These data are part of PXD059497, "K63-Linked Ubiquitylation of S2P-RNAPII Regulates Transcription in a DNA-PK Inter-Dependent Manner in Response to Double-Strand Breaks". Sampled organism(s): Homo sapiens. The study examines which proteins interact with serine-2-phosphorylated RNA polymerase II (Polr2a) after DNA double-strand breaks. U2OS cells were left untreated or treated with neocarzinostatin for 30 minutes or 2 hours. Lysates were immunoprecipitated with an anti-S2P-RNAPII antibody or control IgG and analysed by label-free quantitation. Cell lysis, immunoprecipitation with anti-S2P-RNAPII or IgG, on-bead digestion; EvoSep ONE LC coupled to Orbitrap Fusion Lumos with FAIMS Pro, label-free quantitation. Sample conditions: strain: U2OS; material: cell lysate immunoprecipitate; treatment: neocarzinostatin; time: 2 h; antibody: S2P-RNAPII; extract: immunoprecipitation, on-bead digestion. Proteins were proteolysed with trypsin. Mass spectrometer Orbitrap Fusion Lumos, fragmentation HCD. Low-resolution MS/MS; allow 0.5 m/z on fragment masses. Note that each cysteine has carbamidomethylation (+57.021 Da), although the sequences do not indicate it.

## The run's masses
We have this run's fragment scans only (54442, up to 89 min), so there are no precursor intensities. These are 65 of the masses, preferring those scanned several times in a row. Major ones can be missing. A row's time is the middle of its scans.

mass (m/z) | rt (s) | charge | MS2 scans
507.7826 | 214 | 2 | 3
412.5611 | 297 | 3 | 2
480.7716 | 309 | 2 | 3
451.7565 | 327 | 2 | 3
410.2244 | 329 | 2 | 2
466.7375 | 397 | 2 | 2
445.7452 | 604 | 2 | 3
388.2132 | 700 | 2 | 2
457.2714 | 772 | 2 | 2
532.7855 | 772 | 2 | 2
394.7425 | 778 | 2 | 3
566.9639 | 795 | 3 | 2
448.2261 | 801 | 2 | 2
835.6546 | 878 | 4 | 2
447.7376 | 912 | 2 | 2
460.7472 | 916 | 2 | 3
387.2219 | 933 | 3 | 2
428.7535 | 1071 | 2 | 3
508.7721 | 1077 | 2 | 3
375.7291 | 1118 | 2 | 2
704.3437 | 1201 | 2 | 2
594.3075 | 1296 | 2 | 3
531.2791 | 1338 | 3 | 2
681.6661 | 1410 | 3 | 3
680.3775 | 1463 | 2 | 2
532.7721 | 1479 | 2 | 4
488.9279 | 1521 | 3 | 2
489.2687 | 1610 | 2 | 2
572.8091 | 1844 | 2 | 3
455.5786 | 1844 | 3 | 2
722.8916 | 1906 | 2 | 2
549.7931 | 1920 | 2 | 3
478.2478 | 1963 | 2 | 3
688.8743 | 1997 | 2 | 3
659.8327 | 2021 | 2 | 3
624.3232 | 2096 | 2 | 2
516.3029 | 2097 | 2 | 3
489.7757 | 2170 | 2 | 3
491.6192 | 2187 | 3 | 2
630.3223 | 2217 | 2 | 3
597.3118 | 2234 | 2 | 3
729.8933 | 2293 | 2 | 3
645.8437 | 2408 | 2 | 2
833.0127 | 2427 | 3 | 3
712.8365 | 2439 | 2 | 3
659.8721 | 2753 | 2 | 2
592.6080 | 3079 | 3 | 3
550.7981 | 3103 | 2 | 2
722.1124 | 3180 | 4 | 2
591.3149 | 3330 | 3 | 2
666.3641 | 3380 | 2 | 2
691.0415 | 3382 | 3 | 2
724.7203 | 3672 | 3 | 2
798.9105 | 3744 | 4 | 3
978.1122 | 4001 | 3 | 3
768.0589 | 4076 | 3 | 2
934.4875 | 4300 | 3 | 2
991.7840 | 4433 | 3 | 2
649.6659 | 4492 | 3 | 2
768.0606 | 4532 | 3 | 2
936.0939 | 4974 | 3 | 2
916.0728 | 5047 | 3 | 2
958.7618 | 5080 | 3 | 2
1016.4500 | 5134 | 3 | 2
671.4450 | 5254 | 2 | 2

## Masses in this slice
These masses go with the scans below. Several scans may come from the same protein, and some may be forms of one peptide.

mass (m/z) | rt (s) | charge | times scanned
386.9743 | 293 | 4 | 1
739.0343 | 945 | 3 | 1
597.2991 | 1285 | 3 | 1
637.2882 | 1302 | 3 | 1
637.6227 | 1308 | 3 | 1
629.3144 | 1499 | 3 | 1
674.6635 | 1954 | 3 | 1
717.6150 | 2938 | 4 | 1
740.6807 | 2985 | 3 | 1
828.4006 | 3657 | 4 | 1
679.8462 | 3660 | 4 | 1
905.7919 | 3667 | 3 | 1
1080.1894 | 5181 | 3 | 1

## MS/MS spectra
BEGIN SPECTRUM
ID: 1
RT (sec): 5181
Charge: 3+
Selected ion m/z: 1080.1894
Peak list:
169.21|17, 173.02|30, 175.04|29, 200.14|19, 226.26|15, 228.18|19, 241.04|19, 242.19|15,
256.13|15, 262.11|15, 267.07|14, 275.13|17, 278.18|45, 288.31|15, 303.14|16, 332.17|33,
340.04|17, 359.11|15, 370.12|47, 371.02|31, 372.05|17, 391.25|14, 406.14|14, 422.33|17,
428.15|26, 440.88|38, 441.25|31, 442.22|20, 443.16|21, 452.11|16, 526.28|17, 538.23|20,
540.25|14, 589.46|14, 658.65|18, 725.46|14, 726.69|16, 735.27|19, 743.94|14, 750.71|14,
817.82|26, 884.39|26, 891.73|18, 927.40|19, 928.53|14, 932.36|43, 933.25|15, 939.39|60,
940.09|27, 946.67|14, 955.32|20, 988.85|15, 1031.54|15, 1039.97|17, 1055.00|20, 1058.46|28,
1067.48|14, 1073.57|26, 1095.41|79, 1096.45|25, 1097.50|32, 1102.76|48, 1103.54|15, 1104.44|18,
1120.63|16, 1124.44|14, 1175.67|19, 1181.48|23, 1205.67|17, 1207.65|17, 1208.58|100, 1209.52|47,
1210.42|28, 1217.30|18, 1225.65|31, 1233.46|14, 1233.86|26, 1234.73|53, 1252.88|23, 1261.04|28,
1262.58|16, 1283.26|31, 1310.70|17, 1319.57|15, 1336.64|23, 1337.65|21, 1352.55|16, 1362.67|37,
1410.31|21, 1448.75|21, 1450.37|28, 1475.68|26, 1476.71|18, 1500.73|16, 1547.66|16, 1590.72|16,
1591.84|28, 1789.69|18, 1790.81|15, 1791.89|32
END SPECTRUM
Proposed sequence: ARDEAEMEYLKIAQDLEMYGVNYFAIR
Reliability: 99%
Alternative assignments: none in contention
From: Merlin (NF2, P35240)
Labelled peaks: 175.04 y1; 200.14 a2; 228.18 b2; 288.31 y2; 359.11 y3; 526.28 b5-NH3; 725.46 b12(2+); 932.36 b8; 933.25 b8+i; 939.39 y8; 1095.41 b9; 1096.45 b9+i; 1102.76 y9; 1208.58 b10; 1209.52 b10+i; 1233.46 y10; 1319.57 b11-NH3; 1336.64 b11; 1337.65 b11+i; 1362.67 y11; 1448.75 y24(2+); 1475.68 y12; 1476.71 y12+i; 1590.72 y13; 1789.69 y15; 1790.81 y15+i

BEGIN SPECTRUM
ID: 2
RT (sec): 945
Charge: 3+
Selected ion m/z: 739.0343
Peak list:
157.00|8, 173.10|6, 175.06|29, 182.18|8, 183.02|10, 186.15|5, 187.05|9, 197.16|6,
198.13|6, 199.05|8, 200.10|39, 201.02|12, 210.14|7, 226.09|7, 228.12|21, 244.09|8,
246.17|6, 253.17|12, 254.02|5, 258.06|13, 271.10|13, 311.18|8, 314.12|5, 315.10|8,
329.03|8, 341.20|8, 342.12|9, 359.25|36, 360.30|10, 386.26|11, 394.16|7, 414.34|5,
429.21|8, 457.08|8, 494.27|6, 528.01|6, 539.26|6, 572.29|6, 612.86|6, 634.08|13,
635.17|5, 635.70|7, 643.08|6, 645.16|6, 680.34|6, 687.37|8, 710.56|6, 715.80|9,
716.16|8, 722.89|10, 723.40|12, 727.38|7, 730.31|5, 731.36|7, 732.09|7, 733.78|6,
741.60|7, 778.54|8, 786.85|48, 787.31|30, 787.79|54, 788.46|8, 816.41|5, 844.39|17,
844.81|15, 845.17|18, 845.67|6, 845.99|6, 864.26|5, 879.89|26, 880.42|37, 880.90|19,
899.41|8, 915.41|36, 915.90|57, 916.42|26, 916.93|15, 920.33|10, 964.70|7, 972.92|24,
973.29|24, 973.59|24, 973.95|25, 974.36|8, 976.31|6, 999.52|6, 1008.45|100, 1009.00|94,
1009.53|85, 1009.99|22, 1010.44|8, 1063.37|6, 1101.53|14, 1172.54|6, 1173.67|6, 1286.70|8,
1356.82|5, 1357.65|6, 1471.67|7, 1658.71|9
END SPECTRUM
Proposed sequence: AKADAADQAALAARQECDIAR
Reliability: 99%
Alternative assignments: none in contention
From: Junctophilin-1 (JPH1, Q9HDC5)
Labelled peaks: 157.00 y1-H2O; 175.06 y1; 182.18 b2-H2O; 183.02 b2-NH3; 200.10 b2; 228.12 y2-H2O; 246.17 y2; 253.17 b3-H2O; 271.10 b3; 341.20 y3-H2O; 342.12 y3-NH3; 359.25 y3; 360.30 y3+i; 386.26 b4 or b8(2+); 457.08 b5 or b10(2+); 634.08 y5; 635.17 y5+i; 687.37 y12(2+); 722.89 y13(2+); 786.85 y14(2+); 844.39 y15(2+); 880.42 y16(2+); 915.90 y17(2+); 920.33 b18-H2O(2+) or b18-NH3(2+); 973.29 y18(2+); 1008.45 y19(2+); 1101.53 y9-NH3; 1172.54 y10-NH3

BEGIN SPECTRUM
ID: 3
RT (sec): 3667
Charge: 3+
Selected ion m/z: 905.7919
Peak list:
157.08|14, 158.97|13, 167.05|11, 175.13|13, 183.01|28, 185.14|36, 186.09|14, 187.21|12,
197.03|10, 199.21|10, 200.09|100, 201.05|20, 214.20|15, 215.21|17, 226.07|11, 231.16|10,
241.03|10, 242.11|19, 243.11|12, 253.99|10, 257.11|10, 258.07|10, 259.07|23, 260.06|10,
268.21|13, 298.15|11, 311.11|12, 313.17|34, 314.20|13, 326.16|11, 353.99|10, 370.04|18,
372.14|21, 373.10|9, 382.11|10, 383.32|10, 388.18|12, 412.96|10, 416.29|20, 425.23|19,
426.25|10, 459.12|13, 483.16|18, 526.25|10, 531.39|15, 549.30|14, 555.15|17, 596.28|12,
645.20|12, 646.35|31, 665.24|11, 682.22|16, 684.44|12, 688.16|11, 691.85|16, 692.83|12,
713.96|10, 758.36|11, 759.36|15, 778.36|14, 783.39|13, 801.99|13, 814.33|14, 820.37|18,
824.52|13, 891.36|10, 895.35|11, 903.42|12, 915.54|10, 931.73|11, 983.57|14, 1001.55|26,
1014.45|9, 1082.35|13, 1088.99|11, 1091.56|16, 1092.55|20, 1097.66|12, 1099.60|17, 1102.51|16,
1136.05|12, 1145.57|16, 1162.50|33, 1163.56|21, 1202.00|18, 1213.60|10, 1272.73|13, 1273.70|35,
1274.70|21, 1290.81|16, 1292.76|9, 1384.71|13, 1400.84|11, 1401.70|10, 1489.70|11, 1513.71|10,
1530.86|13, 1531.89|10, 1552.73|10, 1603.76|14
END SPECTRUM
Proposed sequence: AQITEEEAKLLAQKAAEAEQEMQR
Reliability: 90%
Alternative assignments: none in contention
From: Merlin (NF2, P35240)
Labelled peaks: 157.08 y1-H2O or b3(2+); 175.13 y1; 200.09 b2; 313.17 b3; 416.29 y3-H2O; 526.25 b5-NH3; 783.39 b7-H2O; 801.99 y14(2+) or y21(3+); 820.37 y6; 891.36 y7; 1091.56 y9; 1162.50 y10; 1163.56 y10+i; 1202.00 y21(2+); 1273.70 y11-NH3; 1274.70 y11-NH3+i; 1489.70 y13

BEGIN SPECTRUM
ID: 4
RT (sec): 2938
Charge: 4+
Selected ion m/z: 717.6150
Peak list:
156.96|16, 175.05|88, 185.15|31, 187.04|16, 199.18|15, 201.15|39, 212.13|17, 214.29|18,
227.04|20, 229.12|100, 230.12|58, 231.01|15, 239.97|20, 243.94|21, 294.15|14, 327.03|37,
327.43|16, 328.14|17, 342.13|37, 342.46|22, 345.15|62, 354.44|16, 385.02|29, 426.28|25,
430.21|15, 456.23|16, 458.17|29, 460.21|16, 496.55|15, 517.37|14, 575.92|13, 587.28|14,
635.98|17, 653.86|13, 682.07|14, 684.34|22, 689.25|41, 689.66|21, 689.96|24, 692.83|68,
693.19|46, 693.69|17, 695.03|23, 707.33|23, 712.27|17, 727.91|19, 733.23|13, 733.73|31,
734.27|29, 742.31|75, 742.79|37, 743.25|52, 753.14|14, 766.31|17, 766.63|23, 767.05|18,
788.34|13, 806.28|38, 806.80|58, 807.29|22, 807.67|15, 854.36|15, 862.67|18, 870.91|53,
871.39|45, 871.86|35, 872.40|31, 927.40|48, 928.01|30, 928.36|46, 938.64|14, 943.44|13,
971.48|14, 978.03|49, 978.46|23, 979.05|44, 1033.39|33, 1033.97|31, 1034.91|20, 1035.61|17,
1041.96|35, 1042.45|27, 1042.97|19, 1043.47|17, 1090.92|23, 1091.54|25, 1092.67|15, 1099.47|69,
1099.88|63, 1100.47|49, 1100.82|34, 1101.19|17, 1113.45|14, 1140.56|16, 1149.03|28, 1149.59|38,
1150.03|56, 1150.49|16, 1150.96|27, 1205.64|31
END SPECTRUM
Proposed sequence: TKDLIVDQTIEKVSFCAPDRNFDR
Reliability: 99%
Alternative assignments: none in contention
From: Protein numb homolog (NUMB, P49757)
Labelled peaks: 175.05 y1; 212.13 b2-H2O; 345.15 b3; 458.17 b4; 575.92 y9(2+); 693.19 b12(2+); 707.33 y5; 742.31 y12(2+) or b13(2+); 806.80 y13(2+); 870.91 y14(2+); 927.40 y15(2+); 978.03 y16(2+); 1041.96 y17(2+); 1099.47 y18(2+); 1149.03 y19(2+); 1205.64 y20(2+)

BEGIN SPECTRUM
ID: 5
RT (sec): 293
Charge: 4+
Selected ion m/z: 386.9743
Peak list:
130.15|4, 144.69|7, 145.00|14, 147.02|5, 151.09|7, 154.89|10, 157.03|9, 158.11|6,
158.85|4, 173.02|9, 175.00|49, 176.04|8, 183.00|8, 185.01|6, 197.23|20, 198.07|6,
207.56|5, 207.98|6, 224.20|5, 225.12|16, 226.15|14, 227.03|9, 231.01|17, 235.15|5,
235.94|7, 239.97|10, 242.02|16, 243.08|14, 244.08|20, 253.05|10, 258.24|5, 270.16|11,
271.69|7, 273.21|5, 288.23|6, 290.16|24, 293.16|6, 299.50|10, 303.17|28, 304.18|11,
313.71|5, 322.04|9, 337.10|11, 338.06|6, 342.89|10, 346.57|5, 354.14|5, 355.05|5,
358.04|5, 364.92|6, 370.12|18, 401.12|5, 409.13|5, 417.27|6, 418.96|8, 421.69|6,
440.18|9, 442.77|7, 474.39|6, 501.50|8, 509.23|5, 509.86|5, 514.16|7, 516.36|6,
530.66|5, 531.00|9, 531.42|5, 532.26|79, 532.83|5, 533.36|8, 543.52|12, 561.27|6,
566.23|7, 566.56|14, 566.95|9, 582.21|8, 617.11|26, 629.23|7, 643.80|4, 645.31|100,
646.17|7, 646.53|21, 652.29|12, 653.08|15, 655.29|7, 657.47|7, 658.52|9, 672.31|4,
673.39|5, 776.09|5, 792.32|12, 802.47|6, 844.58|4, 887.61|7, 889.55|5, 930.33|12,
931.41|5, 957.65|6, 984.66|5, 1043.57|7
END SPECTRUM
Proposed sequence: IKATAIRTEEEKR
Reliability: 99%
Alternative assignments: none in contention
From: Merlin (NF2, P35240)
Labelled peaks: 157.03 y1-H2O or b3(2+); 175.00 y1; 225.12 b2-NH3; 242.02 b2; 299.50 b6(2+); 303.17 y2; 531.00 y8(2+); 561.27 y4; 566.56 y9(2+); 617.11 y10(2+); 652.29 y11(2+)

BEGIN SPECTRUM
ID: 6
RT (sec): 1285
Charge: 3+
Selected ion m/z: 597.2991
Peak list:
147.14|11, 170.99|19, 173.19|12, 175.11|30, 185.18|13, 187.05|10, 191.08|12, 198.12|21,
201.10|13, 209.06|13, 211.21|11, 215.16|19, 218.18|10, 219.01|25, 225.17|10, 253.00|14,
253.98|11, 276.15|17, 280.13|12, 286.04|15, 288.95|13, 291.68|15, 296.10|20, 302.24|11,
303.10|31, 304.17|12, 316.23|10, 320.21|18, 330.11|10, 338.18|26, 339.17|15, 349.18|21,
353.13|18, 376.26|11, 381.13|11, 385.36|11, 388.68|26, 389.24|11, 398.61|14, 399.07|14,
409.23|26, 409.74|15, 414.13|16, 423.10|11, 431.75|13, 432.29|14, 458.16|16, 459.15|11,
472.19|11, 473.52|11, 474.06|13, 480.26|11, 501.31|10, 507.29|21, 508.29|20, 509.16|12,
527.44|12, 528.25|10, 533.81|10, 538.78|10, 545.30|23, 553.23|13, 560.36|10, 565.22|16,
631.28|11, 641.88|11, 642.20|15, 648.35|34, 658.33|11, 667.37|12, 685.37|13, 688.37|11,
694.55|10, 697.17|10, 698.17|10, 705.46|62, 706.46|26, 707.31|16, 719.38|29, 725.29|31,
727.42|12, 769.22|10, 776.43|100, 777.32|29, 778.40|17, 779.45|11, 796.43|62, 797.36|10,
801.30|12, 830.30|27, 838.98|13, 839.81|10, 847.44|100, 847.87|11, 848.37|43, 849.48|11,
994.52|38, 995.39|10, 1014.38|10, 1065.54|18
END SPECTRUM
Proposed sequence: LSHAVGCAFAACLERK
Reliability: 99%
Alternative assignments: none in contention
From: Protein numb homolog (NUMB, P49757) (or a close relative)
Labelled peaks: 147.14 y1; 201.10 b2; 303.10 y2; 320.21 b3-H2O; 338.18 b3; 409.23 b4; 432.29 y3; 472.19 b9(2+); 545.30 y4; 565.22 b6; 641.88 y11(2+); 688.37 y5-NH3; 705.46 y5; 706.46 y5+i; 725.29 b7; 776.43 y6; 777.32 y6+i; 796.43 b8; 797.36 b8+i; 838.98 y15(2+); 847.44 y7; 994.52 y8; 995.39 y8+i; 1065.54 y9

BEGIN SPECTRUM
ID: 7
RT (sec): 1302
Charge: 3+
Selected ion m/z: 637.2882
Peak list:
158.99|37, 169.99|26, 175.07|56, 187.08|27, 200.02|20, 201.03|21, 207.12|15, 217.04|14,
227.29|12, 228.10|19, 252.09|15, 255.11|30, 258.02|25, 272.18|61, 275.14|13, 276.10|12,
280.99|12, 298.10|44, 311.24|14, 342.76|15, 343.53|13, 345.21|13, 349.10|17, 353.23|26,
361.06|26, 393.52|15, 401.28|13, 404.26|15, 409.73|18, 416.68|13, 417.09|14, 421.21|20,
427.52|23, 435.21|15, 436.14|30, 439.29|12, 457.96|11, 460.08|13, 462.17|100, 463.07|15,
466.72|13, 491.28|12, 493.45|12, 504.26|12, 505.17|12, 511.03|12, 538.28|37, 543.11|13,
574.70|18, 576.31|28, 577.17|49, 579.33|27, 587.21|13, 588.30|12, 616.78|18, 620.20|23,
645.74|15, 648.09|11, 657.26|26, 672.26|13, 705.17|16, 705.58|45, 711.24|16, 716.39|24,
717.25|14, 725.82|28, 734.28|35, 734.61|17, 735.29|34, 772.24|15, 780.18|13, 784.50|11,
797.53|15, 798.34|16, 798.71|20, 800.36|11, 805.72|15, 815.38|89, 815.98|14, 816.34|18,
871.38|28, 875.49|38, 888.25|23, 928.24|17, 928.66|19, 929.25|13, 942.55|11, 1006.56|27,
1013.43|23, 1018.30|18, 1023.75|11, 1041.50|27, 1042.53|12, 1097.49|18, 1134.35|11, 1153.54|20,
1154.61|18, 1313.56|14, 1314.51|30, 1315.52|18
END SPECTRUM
Proposed sequence: WICHCFMAVKDTGER
Reliability: 99%
Alternative assignments: none in contention
From: Protein numb homolog (NUMB, P49757)
Labelled peaks: 158.99 imm. W; 175.07 y1; 272.18 a2; 361.06 y3; 460.08 b3; 462.17 y4; 463.07 y4+i; 577.17 y5; 657.26 y11(2+); 705.58 y6; 725.82 y12(2+); 805.72 y13(2+); 875.49 y8; 1006.56 y9; 1153.54 y10; 1154.61 y10+i; 1313.56 y11

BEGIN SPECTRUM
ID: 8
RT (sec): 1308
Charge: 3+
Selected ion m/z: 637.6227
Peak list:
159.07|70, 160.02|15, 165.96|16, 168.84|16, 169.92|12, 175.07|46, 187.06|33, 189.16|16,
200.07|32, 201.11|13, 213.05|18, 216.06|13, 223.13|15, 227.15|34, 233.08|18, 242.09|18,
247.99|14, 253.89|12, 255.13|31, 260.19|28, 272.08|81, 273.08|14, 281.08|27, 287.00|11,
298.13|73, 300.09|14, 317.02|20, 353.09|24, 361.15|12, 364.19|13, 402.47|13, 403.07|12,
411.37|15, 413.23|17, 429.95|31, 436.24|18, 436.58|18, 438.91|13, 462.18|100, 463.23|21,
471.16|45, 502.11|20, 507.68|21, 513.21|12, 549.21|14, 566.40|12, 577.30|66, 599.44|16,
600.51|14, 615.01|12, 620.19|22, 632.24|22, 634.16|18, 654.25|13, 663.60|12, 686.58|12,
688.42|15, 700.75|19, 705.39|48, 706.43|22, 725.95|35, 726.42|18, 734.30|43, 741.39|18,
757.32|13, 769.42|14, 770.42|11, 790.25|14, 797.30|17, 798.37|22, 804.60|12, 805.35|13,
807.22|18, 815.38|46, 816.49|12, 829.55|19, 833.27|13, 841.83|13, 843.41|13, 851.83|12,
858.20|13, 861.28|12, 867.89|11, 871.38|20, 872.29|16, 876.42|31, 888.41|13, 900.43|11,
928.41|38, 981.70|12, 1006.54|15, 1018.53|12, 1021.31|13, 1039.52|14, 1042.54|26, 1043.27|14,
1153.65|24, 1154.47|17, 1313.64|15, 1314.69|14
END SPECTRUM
Proposed sequence: WICHCFMAVKDTGER via the M+1 peak
Reliability: 99%
Alternative assignments: none in contention
From: Protein numb homolog (NUMB, P49757)
Labelled peaks: 159.07 imm. W; 175.07 y1; 272.08 a2; 300.09 b2; 361.15 y3; 403.07 y7(2+); 462.18 y4; 463.23 y4+i; 577.30 y5; 705.39 y6; 706.43 y6+i; 725.95 y12(2+); 757.32 b5; 1006.54 y9; 1153.65 y10; 1154.47 y10+i; 1313.64 y11; 1314.69 y11+i

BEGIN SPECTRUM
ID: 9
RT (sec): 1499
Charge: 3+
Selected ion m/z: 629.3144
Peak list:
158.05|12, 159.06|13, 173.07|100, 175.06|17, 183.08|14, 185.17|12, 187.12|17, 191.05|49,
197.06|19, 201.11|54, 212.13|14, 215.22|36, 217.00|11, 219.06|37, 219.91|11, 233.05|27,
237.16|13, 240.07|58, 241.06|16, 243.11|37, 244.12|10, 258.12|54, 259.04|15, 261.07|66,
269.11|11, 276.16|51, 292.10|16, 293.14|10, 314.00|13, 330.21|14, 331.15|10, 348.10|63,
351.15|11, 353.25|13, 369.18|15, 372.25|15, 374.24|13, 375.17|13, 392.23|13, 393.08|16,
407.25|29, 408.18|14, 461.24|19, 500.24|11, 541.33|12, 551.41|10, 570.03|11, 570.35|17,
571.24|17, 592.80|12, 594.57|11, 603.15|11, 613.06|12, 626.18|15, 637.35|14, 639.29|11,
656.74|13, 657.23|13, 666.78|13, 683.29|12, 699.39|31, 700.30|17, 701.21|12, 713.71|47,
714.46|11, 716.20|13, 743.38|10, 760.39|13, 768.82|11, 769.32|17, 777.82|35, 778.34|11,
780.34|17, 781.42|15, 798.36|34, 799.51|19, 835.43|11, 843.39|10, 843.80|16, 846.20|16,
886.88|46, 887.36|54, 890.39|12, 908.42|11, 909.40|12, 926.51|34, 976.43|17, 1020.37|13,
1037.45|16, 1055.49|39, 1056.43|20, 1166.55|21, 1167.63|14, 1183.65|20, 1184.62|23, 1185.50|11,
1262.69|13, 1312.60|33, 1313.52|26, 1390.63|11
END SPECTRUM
Proposed sequence: LSMEIEKEKVEYMEK
Reliability: 99%
Alternative assignments: none in contention
From: Merlin (NF2, P35240)
Labelled peaks: 173.07 a2; 183.08 b2-H2O; 201.11 b2; 258.12 y2-H2O; 276.16 y2; 407.25 y3 or b7-H2O(2+); 461.24 b4; 570.35 y4; 592.80 y9(2+); 594.57 b10(2+); 656.74 y10(2+); 699.39 y5; 700.30 y5+i; 713.71 y11(2+); 777.82 y12(2+); 780.34 y6-H2O; 798.36 y6; 799.51 y6+i; 843.39 y13(2+); 887.36 y14(2+); 926.51 y7; 1055.49 y8; 1056.43 y8+i; 1183.65 y9; 1312.60 y10; 1313.52 y10+i

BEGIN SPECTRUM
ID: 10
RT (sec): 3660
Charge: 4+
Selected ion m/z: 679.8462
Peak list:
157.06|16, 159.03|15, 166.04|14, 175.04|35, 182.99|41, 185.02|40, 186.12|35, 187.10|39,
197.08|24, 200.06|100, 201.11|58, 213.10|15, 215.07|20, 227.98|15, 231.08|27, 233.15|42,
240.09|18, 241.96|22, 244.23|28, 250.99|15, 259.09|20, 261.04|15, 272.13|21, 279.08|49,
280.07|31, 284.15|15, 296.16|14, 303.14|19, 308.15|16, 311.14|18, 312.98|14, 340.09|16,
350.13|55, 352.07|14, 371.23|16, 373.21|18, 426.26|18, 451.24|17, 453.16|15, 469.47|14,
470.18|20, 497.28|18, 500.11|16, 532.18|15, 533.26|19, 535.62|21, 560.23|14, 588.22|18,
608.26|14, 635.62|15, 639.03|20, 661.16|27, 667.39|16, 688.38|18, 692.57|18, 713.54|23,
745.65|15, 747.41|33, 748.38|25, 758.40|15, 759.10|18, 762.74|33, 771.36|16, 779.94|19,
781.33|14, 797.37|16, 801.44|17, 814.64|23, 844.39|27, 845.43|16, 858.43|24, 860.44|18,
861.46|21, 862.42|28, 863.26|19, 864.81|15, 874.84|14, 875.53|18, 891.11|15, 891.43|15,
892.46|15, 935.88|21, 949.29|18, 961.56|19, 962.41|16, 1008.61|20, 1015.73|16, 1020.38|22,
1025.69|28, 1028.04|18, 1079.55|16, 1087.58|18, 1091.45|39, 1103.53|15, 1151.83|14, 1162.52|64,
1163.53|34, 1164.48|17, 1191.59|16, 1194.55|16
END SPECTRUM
Proposed sequence: AQITEEEAKLLAQKAAEAEQEMQR via the M+1 peak
Reliability: 99%
Alternative assignments: none in contention
From: Merlin (NF2, P35240)
Labelled peaks: 175.04 y1; 200.06 b2; 296.16 b3-NH3; 303.14 y2; 713.54 b13(2+); 745.65 y13(2+); 801.44 b7; 858.43 y15(2+); 891.43 y7; 1020.38 y8; 1091.45 y9; 1151.83 y20(2+); 1162.52 y10; 1163.53 y10+i

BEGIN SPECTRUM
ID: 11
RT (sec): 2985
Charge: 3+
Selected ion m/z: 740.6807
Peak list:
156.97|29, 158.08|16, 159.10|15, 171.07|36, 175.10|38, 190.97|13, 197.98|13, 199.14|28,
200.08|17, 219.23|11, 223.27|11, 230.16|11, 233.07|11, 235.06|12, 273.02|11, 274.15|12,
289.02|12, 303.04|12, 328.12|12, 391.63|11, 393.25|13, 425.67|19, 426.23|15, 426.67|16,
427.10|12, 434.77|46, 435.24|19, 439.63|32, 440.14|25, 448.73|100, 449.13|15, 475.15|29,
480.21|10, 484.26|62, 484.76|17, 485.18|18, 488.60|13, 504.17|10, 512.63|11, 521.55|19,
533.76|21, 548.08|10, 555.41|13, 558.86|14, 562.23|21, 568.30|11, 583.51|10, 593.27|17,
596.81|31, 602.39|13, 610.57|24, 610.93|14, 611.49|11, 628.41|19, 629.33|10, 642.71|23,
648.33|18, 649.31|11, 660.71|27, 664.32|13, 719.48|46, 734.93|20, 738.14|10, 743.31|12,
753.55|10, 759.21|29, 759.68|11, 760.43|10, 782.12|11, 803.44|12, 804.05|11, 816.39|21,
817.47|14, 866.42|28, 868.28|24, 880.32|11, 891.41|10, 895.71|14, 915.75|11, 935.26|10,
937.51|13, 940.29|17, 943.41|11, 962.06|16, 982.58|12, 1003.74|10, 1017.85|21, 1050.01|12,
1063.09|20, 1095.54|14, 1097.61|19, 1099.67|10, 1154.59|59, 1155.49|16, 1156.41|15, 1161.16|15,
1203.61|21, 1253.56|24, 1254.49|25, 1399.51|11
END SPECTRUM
Proposed sequence: DTGERLSHAVGCAFAACLER
Reliability: 99%
Alternative assignments: none in contention
From: Protein numb homolog (NUMB, P49757)
Labelled peaks: 175.10 y1; 199.14 b2-H2O; 274.15 b3; 448.73 b8(2+); 484.26 b9(2+); 533.76 b10(2+); 562.23 b11(2+); 648.33 y5; 719.48 y6; 734.93 precursor-H2O(3+); 759.21 b7; 866.42 y7; 937.51 y8; 1097.61 y9; 1154.59 y10; 1155.49 y10+i; 1253.56 y11

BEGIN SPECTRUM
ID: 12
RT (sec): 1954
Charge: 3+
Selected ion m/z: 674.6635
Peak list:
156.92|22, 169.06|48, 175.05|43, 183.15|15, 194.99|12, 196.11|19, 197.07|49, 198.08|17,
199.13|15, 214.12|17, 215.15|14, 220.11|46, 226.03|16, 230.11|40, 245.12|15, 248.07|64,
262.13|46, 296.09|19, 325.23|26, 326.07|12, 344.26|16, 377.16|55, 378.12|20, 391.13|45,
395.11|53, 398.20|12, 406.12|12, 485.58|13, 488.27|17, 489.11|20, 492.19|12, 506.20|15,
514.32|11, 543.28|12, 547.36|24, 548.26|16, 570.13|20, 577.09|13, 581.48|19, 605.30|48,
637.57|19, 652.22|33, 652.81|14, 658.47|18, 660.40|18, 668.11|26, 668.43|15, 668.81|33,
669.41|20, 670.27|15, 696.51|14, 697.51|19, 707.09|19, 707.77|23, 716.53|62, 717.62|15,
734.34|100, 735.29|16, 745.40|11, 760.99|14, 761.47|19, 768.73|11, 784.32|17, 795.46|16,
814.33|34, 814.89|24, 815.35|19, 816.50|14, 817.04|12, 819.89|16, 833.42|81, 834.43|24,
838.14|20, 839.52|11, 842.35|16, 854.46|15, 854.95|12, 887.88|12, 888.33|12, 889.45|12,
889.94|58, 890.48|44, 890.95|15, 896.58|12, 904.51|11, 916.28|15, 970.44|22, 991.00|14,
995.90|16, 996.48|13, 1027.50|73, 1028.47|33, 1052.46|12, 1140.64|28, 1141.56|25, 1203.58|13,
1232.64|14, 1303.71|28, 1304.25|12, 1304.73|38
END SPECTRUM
Proposed sequence: CSFPVKYLGHVEVDESR
Reliability: 99%
Alternative assignments: none in contention
From: Protein numb homolog (NUMB, P49757)
Labelled peaks: 175.05 y1; 196.11 y3(2+); 220.11 a2; 230.11 b2-H2O; 245.12 y2-NH3; 248.07 b2; 262.13 y2; 377.16 b3-H2O; 378.12 b3-H2O+i; 391.13 y3; 395.11 b3; 492.19 b4; 506.20 y4; 514.32 y9(2+); 605.30 y5; 652.22 y11(2+); 668.81 precursor-H2O(3+); 716.53 y12(2+); 734.34 y6; 735.29 y6+i; 814.33 y14(2+); 833.42 y7; 834.43 y7+i; 854.46 a7; 887.88 y15(2+); 970.44 y8; 1027.50 y9; 1028.47 y9+i; 1052.46 b9; 1140.64 y10; 1141.56 y10+i; 1303.71 y11

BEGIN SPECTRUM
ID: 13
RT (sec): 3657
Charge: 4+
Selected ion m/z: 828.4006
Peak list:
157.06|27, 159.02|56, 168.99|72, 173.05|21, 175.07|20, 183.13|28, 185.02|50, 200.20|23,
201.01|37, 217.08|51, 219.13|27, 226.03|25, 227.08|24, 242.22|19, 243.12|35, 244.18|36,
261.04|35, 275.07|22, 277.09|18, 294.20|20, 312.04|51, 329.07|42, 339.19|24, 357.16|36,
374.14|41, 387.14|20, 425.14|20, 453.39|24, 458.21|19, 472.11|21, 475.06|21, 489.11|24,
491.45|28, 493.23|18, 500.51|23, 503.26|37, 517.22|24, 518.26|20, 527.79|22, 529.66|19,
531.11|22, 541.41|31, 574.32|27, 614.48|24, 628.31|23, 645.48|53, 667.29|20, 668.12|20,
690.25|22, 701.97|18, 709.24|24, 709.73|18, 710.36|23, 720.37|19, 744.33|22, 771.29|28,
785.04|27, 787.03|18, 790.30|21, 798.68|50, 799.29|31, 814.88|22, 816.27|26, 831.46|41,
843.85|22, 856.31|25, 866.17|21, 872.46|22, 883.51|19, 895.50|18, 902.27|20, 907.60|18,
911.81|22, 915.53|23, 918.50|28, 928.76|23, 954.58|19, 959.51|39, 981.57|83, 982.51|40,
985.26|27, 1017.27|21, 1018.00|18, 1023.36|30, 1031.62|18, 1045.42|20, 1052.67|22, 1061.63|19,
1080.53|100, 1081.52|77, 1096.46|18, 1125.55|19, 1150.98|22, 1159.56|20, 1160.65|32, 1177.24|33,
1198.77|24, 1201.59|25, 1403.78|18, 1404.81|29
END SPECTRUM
Proposed sequence: LASADRHTEVPTGTCPVDPFEAQWAALENK
Reliability: 98%
Alternative assignments: none in contention
From: Protein numb homolog (NUMB, P49757)
Labelled peaks: 157.06 a2; 159.02 imm. W; 185.02 b2; 243.12 y2-H2O; 244.18 a3; 261.04 y2; 458.21 b5; 491.45 b9(2+); 503.26 y4; 574.32 y5; 614.48 b6; 628.31 y6-NH3; 645.48 y6; 798.68 b15(2+); 831.46 y7; 954.58 b18(2+); 959.51 y8; 981.57 b9; 982.51 b9+i; 1017.27 y18(2+); 1080.53 b10; 1081.52 b10+i; 1159.56 y10; 1403.78 y12; 1404.81 b26(2+)

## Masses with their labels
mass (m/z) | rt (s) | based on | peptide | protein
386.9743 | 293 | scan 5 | IKATAIRTEEEKR | NF2
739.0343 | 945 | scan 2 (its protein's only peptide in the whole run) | AKADAADQAALAARQECDIAR | JPH1 (rests on one peptide)
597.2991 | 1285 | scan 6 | LSHAVGCAFAACLERK | NUMB (or a close relative)
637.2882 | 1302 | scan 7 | WICHCFMAVKDTGER | NUMB
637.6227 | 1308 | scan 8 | WICHCFMAVKDTGER via the M+1 peak | NUMB
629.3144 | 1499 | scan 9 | LSMEIEKEKVEYMEK | NF2
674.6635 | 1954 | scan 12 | CSFPVKYLGHVEVDESR | NUMB
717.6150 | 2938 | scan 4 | TKDLIVDQTIEKVSFCAPDRNFDR | NUMB
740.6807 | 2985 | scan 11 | DTGERLSHAVGCAFAACLER | NUMB
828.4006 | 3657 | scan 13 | LASADRHTEVPTGTCPVDPFEAQWAALENK | NUMB
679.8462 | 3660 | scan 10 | AQITEEEAKLLAQKAAEAEQEMQR via the M+1 peak | NF2
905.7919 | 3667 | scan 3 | AQITEEEAKLLAQKAAEAEQEMQR | NF2
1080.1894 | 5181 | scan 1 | ARDEAEMEYLKIAQDLEMYGVNYFAIR | NF2

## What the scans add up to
- Scans 1, 3, 5, 9 and 10: 4 peptides of Merlin (NF2, P35240). These scans cover residues 199-225, 388-424 and 517-531 of its 595 residues.
- Scans 4, 6, 7, 8, 11, 12 and 13: 6 peptides of Protein numb homolog (NUMB, P49757). These scans cover residues 37-53, 102-125, 139-169 and 597-626 of its 651 residues. 1 of the peptides could also come from a close relative.